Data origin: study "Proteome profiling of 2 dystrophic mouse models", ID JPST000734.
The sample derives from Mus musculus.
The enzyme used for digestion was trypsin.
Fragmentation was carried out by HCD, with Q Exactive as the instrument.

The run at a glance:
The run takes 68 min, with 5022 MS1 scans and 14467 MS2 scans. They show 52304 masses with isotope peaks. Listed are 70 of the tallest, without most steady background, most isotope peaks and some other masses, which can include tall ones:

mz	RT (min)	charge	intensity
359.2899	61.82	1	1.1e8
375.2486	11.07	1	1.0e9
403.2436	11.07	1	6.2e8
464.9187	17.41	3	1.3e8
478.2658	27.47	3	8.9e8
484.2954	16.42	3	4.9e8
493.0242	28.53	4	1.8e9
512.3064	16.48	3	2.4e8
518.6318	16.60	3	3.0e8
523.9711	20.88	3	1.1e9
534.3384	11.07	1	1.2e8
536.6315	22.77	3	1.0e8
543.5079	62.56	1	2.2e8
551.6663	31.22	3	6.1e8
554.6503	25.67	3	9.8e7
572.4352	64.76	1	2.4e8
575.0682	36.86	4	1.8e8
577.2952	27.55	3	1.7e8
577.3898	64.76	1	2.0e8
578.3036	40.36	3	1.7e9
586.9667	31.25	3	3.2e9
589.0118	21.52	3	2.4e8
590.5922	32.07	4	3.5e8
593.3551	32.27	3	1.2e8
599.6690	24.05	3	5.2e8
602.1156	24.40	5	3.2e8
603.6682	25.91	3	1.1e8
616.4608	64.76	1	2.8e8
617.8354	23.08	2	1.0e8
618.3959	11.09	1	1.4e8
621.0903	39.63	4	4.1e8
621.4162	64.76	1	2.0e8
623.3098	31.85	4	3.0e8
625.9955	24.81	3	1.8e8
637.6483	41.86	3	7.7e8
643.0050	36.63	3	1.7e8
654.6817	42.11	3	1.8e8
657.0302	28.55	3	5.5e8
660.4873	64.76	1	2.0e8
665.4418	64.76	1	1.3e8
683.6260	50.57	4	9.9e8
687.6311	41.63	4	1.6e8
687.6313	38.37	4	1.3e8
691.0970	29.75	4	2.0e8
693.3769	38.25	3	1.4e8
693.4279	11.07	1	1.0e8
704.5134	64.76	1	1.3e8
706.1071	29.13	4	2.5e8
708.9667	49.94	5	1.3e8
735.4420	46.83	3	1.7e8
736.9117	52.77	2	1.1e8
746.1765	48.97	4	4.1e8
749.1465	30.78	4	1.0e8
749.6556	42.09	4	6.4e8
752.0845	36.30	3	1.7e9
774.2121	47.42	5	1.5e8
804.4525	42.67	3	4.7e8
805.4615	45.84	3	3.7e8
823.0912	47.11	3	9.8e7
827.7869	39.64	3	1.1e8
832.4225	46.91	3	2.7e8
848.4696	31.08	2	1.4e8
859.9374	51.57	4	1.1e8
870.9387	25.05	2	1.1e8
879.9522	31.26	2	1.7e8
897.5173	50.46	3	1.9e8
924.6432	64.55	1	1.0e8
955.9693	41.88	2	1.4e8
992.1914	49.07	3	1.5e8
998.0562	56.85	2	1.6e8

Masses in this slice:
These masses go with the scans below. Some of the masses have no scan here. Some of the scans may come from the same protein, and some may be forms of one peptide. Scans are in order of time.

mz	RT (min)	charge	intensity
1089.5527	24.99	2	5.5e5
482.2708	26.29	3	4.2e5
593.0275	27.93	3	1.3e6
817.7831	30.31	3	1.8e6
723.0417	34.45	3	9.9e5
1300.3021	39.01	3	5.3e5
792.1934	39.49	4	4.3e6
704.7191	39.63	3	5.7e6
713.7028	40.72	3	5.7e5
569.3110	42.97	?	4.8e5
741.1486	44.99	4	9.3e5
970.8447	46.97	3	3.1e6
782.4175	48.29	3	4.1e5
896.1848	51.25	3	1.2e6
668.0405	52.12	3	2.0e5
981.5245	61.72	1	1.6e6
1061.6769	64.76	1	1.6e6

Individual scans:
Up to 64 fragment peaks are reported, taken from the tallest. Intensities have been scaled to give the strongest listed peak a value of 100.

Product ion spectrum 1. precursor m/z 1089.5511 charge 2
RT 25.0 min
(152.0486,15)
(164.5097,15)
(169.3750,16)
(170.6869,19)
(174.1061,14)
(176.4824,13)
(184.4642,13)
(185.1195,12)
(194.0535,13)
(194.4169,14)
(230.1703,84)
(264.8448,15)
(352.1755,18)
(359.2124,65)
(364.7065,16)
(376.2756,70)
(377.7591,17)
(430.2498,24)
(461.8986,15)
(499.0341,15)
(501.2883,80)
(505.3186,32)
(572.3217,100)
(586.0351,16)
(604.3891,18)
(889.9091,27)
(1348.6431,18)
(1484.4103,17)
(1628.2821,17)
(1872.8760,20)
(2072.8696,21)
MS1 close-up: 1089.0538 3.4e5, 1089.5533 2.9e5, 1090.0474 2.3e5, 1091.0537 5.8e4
Candidates:
1. [+229.1629]-EAAALGSHGSC[+57.0215]SSEVEK[+229.1629] at M+1 (confidence 0.99)
Protein: V-type proton ATPase subunit G 1 (Atp6v1g1, Q9CR51)
Peak annotations:
intact tag: 230.1703
b1: 359.2124
y1: 376.2756
b2: 430.2498
b3: 501.2883
y2: 505.3186
b4: 572.3217
y3: 604.3891
y10: 1348.6431

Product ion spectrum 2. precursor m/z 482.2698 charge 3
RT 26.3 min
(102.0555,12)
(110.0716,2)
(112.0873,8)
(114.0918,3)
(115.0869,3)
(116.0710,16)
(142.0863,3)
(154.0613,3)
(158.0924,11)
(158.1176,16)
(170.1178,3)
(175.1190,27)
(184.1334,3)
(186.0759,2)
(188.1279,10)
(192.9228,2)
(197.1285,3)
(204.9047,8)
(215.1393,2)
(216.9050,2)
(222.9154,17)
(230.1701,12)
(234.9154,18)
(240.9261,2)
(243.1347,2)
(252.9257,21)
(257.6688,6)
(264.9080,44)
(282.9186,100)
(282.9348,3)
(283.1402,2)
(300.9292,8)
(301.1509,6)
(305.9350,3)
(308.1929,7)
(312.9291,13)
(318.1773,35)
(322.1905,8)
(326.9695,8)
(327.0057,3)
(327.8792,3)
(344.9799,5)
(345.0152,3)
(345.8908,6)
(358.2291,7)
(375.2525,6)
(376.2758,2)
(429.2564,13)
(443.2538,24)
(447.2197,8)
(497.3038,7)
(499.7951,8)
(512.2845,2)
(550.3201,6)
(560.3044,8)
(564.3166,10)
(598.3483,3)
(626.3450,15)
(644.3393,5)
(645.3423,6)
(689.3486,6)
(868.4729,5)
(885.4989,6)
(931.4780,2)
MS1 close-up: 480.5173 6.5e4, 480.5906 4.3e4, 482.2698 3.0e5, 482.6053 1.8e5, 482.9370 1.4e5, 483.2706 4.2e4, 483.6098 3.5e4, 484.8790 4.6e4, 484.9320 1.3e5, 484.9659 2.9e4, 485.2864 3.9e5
Candidates:
1. [+229.1629]-QRELEIEE[+14.0157]R (confidence 0.90)
Protein: Eukaryotic translation initiation factor 3 subunit A (Eif3a, P23116)
Peak annotations:
imm E: 102.0555
imm R-17: 112.0873
y1-17: 158.0924
y1: 175.1190
intact tag: 230.1701
b2(2+): 257.6688
y2-17: 301.1509
y2: 318.1773
b3(2+): 322.1905
b1: 358.2291
b5(2+): 443.2538
y3: 447.2197
b2-17: 497.3038
b6(2+): 499.7951
y4: 560.3044
b7(2+): 564.3166
b3-17: 626.3450
y5: 689.3486
b5-17: 868.4729
b5: 885.4989
y7: 931.4780

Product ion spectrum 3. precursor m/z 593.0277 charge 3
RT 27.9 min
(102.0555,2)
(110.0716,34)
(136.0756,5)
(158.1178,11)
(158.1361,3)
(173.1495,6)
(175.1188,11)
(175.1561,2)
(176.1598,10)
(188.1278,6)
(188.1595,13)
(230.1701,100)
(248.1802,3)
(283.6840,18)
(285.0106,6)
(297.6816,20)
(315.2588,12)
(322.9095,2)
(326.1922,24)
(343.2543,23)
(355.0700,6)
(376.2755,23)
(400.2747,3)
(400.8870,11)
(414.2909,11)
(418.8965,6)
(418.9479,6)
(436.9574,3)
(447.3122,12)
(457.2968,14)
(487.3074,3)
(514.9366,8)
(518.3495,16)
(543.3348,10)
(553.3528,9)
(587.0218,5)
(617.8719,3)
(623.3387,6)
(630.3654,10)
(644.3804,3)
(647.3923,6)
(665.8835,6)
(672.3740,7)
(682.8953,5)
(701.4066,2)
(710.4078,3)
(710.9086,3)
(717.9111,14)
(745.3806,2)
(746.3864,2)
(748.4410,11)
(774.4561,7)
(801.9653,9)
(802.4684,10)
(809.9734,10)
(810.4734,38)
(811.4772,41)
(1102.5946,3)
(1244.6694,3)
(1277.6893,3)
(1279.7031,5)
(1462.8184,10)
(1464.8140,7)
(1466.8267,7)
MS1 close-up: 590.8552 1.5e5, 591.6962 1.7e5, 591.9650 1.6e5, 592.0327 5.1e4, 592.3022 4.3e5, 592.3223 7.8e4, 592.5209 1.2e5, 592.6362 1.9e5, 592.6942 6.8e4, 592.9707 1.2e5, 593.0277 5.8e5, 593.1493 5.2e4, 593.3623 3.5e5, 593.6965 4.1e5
Candidates:
1. [+229.1629]-LAEEK[+229.1629]TEAAK[+229.1629] (confidence 0.99)
Protein: Eukaryotic translation initiation factor 3 subunit A (Eif3a, P23116)
Peak annotations:
imm E: 102.0555
intact tag: 230.1701
a1: 315.2588
b1: 343.2543
y1: 376.2755
b2: 414.2909
y2: 447.3122
y3: 518.3495
b3: 543.3348
y6(2+): 553.3528
prec-18(3+): 587.0218
y7(2+): 617.8719
b7(2+): 630.3654
a4: 644.3804
y4: 647.3923
b8(2+): 665.8835
b4: 672.3740
b9(2+): 701.4066
y9(2+): 717.9111
y5: 748.4410

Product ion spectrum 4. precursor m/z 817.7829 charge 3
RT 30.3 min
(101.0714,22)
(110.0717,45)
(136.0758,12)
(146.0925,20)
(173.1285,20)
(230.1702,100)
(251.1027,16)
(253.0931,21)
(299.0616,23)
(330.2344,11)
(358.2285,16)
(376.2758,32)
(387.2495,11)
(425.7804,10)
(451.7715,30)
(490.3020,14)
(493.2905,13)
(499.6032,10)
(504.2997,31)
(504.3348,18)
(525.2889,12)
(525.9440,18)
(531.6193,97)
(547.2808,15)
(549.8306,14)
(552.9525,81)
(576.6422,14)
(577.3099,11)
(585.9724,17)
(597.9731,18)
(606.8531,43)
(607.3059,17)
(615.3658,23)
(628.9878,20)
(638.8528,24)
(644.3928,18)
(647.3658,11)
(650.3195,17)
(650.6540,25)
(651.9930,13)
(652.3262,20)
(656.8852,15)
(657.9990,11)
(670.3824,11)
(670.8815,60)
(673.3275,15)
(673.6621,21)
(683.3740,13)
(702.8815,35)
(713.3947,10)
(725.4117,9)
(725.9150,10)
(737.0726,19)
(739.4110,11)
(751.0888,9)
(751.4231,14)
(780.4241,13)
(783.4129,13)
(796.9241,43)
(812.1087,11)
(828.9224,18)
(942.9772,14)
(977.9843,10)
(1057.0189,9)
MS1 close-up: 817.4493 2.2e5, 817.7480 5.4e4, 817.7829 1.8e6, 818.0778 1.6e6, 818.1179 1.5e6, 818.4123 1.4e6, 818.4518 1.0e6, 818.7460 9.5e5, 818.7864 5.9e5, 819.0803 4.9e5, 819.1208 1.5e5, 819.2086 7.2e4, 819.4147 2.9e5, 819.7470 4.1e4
Candidates:
1. [+229.1629]-QK[+229.1629]YEETQAELEAS[-18.0106]QK[+229.1629] (confidence 0.40)
Protein: Myosin-4 (Myh4, Q5SX39), if the peptide is right
Peak annotations:
imm Q: 101.0714
imm Y: 136.0758
intact tag: 230.1702
a1: 330.2344
b1: 358.2285
y1: 376.2758
b4(2+): 504.2997
y2: 504.3348
y4: 644.3928
b7(2+): 683.3740
b9(2+): 783.4129
prec-17(3+): 812.1087

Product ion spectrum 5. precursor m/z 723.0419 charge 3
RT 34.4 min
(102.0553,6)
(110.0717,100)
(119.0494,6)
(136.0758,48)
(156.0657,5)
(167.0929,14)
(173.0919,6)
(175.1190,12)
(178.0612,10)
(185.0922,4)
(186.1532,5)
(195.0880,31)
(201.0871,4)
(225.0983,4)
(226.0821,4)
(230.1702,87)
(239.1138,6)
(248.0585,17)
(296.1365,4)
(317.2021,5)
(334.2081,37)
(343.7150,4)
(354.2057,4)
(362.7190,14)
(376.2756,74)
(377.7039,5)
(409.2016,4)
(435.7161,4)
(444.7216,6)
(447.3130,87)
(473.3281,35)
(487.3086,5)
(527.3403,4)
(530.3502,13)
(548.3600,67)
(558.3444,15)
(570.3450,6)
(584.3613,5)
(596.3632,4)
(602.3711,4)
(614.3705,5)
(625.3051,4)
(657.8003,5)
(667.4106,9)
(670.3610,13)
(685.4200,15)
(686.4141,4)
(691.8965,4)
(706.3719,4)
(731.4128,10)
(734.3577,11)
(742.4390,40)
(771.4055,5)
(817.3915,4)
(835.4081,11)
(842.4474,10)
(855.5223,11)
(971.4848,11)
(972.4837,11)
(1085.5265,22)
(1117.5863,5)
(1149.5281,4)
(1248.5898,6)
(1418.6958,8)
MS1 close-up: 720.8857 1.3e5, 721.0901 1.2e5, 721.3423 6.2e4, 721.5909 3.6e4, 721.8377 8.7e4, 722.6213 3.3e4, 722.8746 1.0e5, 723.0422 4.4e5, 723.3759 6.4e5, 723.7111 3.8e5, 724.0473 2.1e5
Candidates:
1. [+229.1629]-M[+15.9949]K[+100.0160]ETAENYLGHTAK[+229.1629] (confidence 0.90)
Protein: Stress-70 protein, mitochondrial (Hspa9, P38647)
Peak annotations:
imm E: 102.0553
imm H: 110.0717
imm Y: 136.0758
internal-GH-28: 167.0929
internal-TA: 173.0919
internal-GH: 195.0880
internal-AE: 201.0871
intact tag: 230.1702
internal-HT: 239.1138
internal-GHT: 296.1365
y4-18(2+): 334.2081
y5-18(2+): 362.7190
y1: 376.2756
b4-18(2+): 409.2016
b5-18(2+): 444.7216
y2: 447.3130
y3-18: 530.3502
y3: 548.3600
y4-18: 667.4106
b3-64: 670.3610
y4: 685.4200
b3: 734.3577
y5: 742.4390
b4-64: 771.4055
b4-18: 817.3915
b4: 835.4081
b5-64: 842.4474
y6: 855.5223
b6-64: 971.4848
b6-64 13C: 972.4837
b7-64: 1085.5265
b7: 1149.5281
b8-64: 1248.5898
b10-64: 1418.6958

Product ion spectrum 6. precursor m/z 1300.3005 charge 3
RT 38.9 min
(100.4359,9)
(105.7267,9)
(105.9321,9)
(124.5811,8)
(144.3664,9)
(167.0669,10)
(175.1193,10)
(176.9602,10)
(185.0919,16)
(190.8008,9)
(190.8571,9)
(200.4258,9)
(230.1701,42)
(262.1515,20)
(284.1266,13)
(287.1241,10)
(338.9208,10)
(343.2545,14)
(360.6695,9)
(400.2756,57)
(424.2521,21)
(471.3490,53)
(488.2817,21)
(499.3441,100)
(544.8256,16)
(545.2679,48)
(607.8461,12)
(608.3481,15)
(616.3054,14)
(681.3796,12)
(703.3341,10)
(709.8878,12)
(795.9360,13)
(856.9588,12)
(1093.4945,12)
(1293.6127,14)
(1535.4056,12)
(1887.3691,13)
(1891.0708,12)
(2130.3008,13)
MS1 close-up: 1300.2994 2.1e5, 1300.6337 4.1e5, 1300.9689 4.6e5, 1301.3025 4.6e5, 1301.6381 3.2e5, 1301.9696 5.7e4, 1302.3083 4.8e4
Candidates:
1. [+229.1629]-LGVPHNQLGSQTGATTPSAESLGSEASGTSGSSAPGESR (confidence 0.90)
Protein: Striated muscle-specific serine/threonine-protein kinase (Speg, Q62407)
Peak annotations:
y1: 175.1193
internal-PS: 185.0919
intact tag: 230.1701
y2: 262.1515
internal-PGE: 284.1266
b1: 343.2545
b2: 400.2756
b6(2+): 424.2521
a3: 471.3490
b7(2+): 488.2817
b3: 499.3441
b8(2+): 544.8256
y5: 545.2679
b10-18(2+): 607.8461
b10-18(2+) 13C: 608.3481
y6: 616.3054
y7: 703.3341

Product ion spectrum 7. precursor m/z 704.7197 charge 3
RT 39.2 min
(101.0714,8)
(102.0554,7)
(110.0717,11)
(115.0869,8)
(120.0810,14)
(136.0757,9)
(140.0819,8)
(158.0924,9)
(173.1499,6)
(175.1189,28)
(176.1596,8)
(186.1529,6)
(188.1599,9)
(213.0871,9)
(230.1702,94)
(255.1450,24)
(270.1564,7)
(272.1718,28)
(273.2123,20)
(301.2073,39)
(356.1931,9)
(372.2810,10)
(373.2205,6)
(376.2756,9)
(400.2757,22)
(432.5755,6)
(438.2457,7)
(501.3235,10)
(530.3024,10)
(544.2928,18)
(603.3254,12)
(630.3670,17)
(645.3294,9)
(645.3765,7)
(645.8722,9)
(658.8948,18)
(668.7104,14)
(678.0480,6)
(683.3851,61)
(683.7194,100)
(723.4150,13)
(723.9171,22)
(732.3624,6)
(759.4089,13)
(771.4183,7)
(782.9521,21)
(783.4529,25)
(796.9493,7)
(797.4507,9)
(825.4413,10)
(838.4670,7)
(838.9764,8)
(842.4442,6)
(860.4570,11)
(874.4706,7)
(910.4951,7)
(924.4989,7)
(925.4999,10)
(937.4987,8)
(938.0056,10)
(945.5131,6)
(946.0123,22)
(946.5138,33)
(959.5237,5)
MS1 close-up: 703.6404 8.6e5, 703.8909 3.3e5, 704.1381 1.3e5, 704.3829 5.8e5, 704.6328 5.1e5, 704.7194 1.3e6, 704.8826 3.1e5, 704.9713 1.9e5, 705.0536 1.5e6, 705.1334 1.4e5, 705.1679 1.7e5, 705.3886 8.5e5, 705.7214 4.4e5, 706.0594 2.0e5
Candidates:
1. [+229.1629]-AVTEETVK[+229.1629]EFM[+15.9949]TPR (confidence 0.99)
Protein: Tryptophan--tRNA ligase, cytoplasmic (Wars1, P32921)
Peak annotations:
imm E: 102.0554
imm F: 120.0810
y1-17: 158.0924
y1: 175.1189
intact tag: 230.1702
y2-17: 255.1450
y2: 272.1718
a1: 273.2123
b1: 301.2073
y3-17: 356.1931
a2: 372.2810
y3: 373.2205
b2: 400.2757
b3: 501.3235
y5-64: 603.3254
b4: 630.3670
b8(2+): 658.8948
prec-64(3+): 683.3851
prec-64(3+) 13C: 683.7194
b9(2+): 723.4150
b9(2+) 13C: 723.9171
y6-64: 732.3624
b5: 759.4089
b10(2+): 796.9493
b10(2+) 13C: 797.4507
b6-18: 842.4442
b6: 860.4570
b7: 959.5237

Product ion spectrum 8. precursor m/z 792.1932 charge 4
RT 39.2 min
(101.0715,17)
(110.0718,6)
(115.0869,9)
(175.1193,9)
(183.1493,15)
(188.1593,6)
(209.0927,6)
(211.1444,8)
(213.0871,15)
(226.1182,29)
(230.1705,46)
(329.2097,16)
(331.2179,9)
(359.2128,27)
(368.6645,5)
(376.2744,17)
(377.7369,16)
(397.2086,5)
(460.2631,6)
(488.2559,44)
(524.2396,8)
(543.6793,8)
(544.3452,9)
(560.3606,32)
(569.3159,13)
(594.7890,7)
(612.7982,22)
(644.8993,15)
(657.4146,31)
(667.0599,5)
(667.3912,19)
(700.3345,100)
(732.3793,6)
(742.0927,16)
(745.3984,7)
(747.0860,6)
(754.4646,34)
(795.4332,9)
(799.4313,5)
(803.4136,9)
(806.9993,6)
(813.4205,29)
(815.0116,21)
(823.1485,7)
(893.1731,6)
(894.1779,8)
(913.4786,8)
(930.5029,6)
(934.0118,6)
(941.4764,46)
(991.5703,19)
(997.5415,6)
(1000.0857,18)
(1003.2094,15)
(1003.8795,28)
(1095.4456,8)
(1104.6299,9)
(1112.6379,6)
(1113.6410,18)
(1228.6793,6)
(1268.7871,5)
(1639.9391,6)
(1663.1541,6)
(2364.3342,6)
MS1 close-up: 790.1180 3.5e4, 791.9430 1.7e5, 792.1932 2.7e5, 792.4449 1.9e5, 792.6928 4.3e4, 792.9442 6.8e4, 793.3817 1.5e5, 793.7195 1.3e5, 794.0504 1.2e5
Candidates:
1. [+229.1629]-EEPDLQPQPASDALRPRPALPPPSK[+229.1629] at M+1 (confidence 0.99)
Protein: Striated muscle-specific serine/threonine-protein kinase (Speg, Q62407)
Peak annotations:
imm Q: 101.0715
internal-LP-28: 183.1493
internal-LP: 211.1444
internal-PD: 213.0871
internal-QP: 226.1182
intact tag: 230.1705
y4(2+): 329.2097
a1: 331.2179
b1: 359.2128
y1: 376.2744
y5(2+): 377.7369
a2: 460.2631
b2: 488.2559
y13(3+): 543.6793
y3: 560.3606
y10(2+): 644.8993
y4: 657.4146
y17(3+): 667.0599
y17(3+) 13C: 667.3912
b4: 700.3345
y19(3+): 742.0927
y5: 754.4646
b5: 813.4205
y13(2+): 815.0116
y23(3+): 893.1731
a6: 913.4786
b24(3+): 930.5029
b6: 941.4764
y17-17(2+): 991.5703
y17(2+): 1000.0857
y19(2+): 1112.6379

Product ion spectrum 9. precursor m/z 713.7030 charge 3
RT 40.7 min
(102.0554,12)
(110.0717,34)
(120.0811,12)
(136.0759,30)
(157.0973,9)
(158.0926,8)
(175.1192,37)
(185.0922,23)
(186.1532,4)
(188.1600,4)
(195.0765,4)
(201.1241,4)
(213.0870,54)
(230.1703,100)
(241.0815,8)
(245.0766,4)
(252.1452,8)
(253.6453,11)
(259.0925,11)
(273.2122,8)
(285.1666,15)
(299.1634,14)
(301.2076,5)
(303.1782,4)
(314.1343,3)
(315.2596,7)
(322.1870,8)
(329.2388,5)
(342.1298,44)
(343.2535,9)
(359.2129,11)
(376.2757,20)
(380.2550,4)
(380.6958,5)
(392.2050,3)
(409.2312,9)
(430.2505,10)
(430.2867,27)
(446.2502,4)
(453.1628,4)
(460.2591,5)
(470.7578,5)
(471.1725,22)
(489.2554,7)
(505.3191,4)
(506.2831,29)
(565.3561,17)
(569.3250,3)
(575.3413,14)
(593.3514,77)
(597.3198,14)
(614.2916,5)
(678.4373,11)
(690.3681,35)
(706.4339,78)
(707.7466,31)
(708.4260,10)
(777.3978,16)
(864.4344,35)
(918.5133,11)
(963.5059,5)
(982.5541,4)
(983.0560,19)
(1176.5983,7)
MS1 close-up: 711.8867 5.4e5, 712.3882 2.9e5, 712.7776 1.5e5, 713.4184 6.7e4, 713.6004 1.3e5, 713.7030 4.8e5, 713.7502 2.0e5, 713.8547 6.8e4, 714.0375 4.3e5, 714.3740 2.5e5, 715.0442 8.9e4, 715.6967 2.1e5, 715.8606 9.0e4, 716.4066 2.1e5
Candidates:
1. [+229.1629]-ISYIPDEEVSSPSPPHR (confidence 0.99)
Protein: Insulin-like growth factor 2 mRNA-binding protein 2 (Igf2bp2, Q5SF07)
Peak annotations:
imm E: 102.0554
imm H: 110.0717
imm Y: 136.0759
internal-SP-28: 157.0973
y1-17: 158.0926
y1: 175.1192
internal-SP: 185.0922
internal-PD: 213.0870
intact tag: 230.1703
internal-EE-18: 241.0815
internal-DE: 245.0766
y4(2+): 253.6453
internal-EE: 259.0925
a1: 315.2596
internal-PDE: 342.1298
b1: 343.2535
y3-17: 392.2050
y3: 409.2312
b2: 430.2867
internal-PDEE: 471.1725
y4-17: 489.2554
y4: 506.2831
a3: 565.3561
b3-18: 575.3413
b3: 593.3514
a4: 678.4373
y6: 690.3681
b4: 706.4339
y7: 777.3978
y8: 864.4344
b6: 918.5133
y9: 963.5059
b8: 1176.5983

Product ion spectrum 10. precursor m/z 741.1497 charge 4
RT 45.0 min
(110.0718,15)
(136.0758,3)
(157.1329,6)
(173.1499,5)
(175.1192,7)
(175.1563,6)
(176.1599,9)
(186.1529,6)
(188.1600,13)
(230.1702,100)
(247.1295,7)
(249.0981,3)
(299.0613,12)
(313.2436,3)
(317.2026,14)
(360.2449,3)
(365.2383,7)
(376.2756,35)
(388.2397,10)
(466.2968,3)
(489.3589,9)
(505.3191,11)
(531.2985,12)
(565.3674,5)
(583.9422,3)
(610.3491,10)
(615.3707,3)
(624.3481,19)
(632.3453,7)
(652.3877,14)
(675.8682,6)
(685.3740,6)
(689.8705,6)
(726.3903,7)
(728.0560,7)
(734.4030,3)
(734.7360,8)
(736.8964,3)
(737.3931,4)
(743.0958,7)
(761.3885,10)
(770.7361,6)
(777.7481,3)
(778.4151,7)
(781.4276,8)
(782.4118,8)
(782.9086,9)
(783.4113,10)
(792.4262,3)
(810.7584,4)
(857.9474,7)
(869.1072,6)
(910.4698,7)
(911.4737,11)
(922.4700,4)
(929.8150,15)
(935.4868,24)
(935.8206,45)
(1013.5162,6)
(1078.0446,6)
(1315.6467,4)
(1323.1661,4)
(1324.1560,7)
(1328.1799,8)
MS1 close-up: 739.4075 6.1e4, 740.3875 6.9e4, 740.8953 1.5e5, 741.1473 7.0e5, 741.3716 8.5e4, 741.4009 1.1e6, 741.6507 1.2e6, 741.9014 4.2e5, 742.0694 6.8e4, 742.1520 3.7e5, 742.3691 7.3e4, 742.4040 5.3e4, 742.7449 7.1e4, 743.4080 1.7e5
Candidates: unassigned

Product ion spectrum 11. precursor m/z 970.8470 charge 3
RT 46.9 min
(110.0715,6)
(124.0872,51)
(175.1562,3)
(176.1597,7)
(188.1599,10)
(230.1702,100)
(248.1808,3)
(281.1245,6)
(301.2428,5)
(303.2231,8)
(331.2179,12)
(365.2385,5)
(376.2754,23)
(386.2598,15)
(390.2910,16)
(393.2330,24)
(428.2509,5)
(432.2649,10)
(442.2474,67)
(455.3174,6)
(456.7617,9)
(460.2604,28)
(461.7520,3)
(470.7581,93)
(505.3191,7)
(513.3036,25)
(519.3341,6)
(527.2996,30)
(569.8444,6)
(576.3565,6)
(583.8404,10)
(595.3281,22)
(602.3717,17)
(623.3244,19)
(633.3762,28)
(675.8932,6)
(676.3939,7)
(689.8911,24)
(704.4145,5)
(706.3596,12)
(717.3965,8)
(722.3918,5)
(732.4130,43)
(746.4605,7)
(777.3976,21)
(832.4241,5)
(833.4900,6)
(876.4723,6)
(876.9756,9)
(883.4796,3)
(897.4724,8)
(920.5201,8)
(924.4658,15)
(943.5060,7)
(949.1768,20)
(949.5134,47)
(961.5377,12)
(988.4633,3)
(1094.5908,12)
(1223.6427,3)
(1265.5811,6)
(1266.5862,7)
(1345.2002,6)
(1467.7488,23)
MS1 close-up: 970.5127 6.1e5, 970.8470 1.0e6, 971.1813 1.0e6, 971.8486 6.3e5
Candidates:
1. [+229.1629]-TEYM[+15.9949]AFPK[+229.1629]PFESSSSLGAEK[+229.1629] at M+1 (confidence 0.99)
Protein: Pericentriolar material 1 protein (Pcm1, Q9R0L6)
Peak annotations:
intact tag: 230.1702
a1: 303.2231
b1: 331.2179
y1: 376.2754
a2: 432.2649
b2-18: 442.2474
b2: 460.2604
y2: 505.3191
y3: 576.3565
a3: 595.3281
b3: 623.3244
y4: 633.3762
b4-64: 706.3596
y5: 746.4605
b5-64: 777.3976
y6: 833.4900
y7: 920.5201
b6-64: 924.4658
prec-64(3+): 949.1768
prec-64(3+) 13C: 949.5134
y14(2+): 961.5377
b6: 988.4633
y9: 1094.5908
y10: 1223.6427
y12: 1467.7488

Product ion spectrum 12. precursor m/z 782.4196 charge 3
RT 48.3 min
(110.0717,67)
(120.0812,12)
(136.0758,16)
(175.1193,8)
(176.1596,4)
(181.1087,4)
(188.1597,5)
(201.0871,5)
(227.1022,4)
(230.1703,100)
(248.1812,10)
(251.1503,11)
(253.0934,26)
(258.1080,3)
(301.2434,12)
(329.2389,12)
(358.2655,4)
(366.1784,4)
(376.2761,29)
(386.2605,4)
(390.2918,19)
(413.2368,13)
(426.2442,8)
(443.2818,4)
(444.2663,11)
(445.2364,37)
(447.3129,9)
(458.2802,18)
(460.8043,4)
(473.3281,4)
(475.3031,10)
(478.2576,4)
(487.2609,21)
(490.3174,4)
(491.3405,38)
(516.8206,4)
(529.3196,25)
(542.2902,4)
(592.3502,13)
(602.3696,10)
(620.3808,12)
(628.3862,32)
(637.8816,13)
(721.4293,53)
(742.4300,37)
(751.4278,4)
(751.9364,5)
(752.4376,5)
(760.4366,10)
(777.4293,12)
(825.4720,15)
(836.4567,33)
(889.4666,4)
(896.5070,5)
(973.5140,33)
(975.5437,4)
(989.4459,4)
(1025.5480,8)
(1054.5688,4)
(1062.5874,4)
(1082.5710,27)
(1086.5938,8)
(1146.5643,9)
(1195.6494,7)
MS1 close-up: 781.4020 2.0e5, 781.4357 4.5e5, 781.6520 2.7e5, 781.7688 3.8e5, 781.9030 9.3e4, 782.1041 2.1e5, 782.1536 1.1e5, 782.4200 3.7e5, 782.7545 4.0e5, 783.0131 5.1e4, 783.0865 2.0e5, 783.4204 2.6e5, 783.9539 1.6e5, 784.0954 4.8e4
Candidates: unidentified

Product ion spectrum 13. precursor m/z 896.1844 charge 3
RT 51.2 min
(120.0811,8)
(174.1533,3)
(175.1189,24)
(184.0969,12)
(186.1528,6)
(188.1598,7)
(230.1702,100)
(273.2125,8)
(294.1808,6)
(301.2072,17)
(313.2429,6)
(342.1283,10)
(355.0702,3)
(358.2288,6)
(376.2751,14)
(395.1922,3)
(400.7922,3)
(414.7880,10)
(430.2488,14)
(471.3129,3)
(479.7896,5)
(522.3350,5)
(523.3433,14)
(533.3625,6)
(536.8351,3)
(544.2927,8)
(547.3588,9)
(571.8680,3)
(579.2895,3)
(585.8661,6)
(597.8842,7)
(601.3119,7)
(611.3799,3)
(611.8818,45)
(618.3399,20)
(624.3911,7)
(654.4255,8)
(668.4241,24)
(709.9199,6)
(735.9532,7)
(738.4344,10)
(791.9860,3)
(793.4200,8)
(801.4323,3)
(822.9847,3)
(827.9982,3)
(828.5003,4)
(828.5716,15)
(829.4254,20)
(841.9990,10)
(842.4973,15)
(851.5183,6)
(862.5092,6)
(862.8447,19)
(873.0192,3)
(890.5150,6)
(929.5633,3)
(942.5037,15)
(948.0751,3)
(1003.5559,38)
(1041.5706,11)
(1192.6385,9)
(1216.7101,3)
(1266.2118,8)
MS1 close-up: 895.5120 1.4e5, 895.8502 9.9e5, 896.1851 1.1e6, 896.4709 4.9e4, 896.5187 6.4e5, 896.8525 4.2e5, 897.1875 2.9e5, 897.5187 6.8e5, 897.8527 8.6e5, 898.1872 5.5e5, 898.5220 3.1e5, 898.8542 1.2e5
Candidates:
1. [+229.1629]-AENGK[+100.0160]LVINGK[+229.1629]PITIFQER at M+1 (confidence 0.90)
Protein: Glyceraldehyde-3-phosphate dehydrogenase (Gapdh, P16858)
Peak annotations:
imm F: 120.0811
y1: 175.1189
intact tag: 230.1702
a1: 273.2125
b1: 301.2072
b2: 430.2488
b3: 544.2927
y4: 579.2895
b4: 601.3119
y6: 793.4200
a5: 801.4323
y12(2+): 822.9847
b5: 829.4254
b11(2+): 841.9990
b11(2+) 13C: 842.4973
b12(2+): 890.5150
b6: 942.5037
y8: 1003.5559
b7: 1041.5706

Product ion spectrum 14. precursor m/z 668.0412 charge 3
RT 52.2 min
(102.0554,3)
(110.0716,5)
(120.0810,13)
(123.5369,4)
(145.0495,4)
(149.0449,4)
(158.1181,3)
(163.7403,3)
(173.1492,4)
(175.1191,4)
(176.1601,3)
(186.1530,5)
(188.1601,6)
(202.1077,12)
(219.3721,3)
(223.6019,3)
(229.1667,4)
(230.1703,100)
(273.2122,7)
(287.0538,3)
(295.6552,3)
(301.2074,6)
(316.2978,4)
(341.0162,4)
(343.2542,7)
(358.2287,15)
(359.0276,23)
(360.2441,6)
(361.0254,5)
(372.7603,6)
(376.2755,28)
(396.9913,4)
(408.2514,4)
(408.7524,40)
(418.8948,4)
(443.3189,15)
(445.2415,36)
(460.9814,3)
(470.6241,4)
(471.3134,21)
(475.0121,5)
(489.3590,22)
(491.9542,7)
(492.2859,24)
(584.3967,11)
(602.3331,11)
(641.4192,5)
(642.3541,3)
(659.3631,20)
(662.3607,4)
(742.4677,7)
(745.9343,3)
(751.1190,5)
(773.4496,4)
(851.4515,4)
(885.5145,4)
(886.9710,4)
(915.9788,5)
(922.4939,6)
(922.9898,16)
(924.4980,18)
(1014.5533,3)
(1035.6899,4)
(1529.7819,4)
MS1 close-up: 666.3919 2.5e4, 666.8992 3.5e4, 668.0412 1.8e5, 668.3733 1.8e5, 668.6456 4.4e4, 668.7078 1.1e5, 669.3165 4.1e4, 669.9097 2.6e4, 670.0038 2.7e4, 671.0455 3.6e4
Candidates:
1. [+229.1629]-AGLLGTLEEMRD[-18.0106]EK[+229.1629] (confidence 0.75)
2. [+229.1629]-AGLLGTLEEMRDE[-18.0106]K[+229.1629] (confidence 0.10)
These differ only in where the modification sits.
Protein: Myosin-4 (Myh4, Q5SX39)
Peak annotations (first sequence):
imm E: 102.0554
intact tag: 230.1703
a1: 273.2122
b1: 301.2074
b2: 358.2287
y1: 376.2755
a3: 443.3189
y5(2+): 445.2415
b3: 471.3134
b4: 584.3967
y3: 602.3331
b5: 641.4192
prec-17(3+): 662.3607
b6: 742.4677
y13(2+): 851.4515

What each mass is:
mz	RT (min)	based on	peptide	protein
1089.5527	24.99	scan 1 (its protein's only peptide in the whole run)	[+229.1629]-EAAALGSHGSC[+57.0215]SSEVEK[+229.1629] at M+1	Atp6v1g1 (rests on one peptide)
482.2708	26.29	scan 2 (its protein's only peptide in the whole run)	[+229.1629]-QRELEIEE[+14.0157]R	Eif3a (rests on one peptide)
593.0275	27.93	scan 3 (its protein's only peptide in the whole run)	[+229.1629]-LAEEK[+229.1629]TEAAK[+229.1629]	Eif3a (rests on one peptide)
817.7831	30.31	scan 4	[+229.1629]-QK[+229.1629]YEETQAELEAS[-18.0106]QK[+229.1629] (only a guess)	Myh4, if the peptide is right
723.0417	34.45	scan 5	[+229.1629]-M[+15.9949]K[+100.0160]ETAENYLGHTAK[+229.1629]	Hspa9
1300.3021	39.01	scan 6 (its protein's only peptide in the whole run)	[+229.1629]-LGVPHNQLGSQTGATTPSAESLGSEASGTSGSSAPGESR	Speg (rests on one peptide)
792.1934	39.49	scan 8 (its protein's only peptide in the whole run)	[+229.1629]-EEPDLQPQPASDALRPRPALPPPSK[+229.1629] at M+1	Speg (rests on one peptide)
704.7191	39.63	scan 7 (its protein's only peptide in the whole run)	[+229.1629]-AVTEETVK[+229.1629]EFM[+15.9949]TPR	Wars1 (rests on one peptide)
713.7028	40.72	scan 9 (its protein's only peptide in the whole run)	[+229.1629]-ISYIPDEEVSSPSPPHR	Igf2bp2 (rests on one peptide)
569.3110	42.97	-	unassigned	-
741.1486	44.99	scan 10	unassigned	-
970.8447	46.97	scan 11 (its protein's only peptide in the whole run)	[+229.1629]-TEYM[+15.9949]AFPK[+229.1629]PFESSSSLGAEK[+229.1629] at M+1	Pcm1 (rests on one peptide)
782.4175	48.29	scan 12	unassigned	-
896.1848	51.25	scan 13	[+229.1629]-AENGK[+100.0160]LVINGK[+229.1629]PITIFQER at M+1	Gapdh
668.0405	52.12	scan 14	[+229.1629]-AGLLGTLEEMRD[-18.0106]EK[+229.1629] (site uncertain)	Myh4
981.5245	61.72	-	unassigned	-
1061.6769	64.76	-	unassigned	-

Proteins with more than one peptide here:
- Scans 2 and 3: 2 peptides of Eukaryotic translation initiation factor 3 subunit A (Eif3a, P23116). These scans cover residues 96-105 and 860-868 of its 1344 residues.
- Scans 6 and 8: 2 peptides of Striated muscle-specific serine/threonine-protein kinase (Speg, Q62407). These scans cover residues 284-308 and 2507-2545 of its 3262 residues.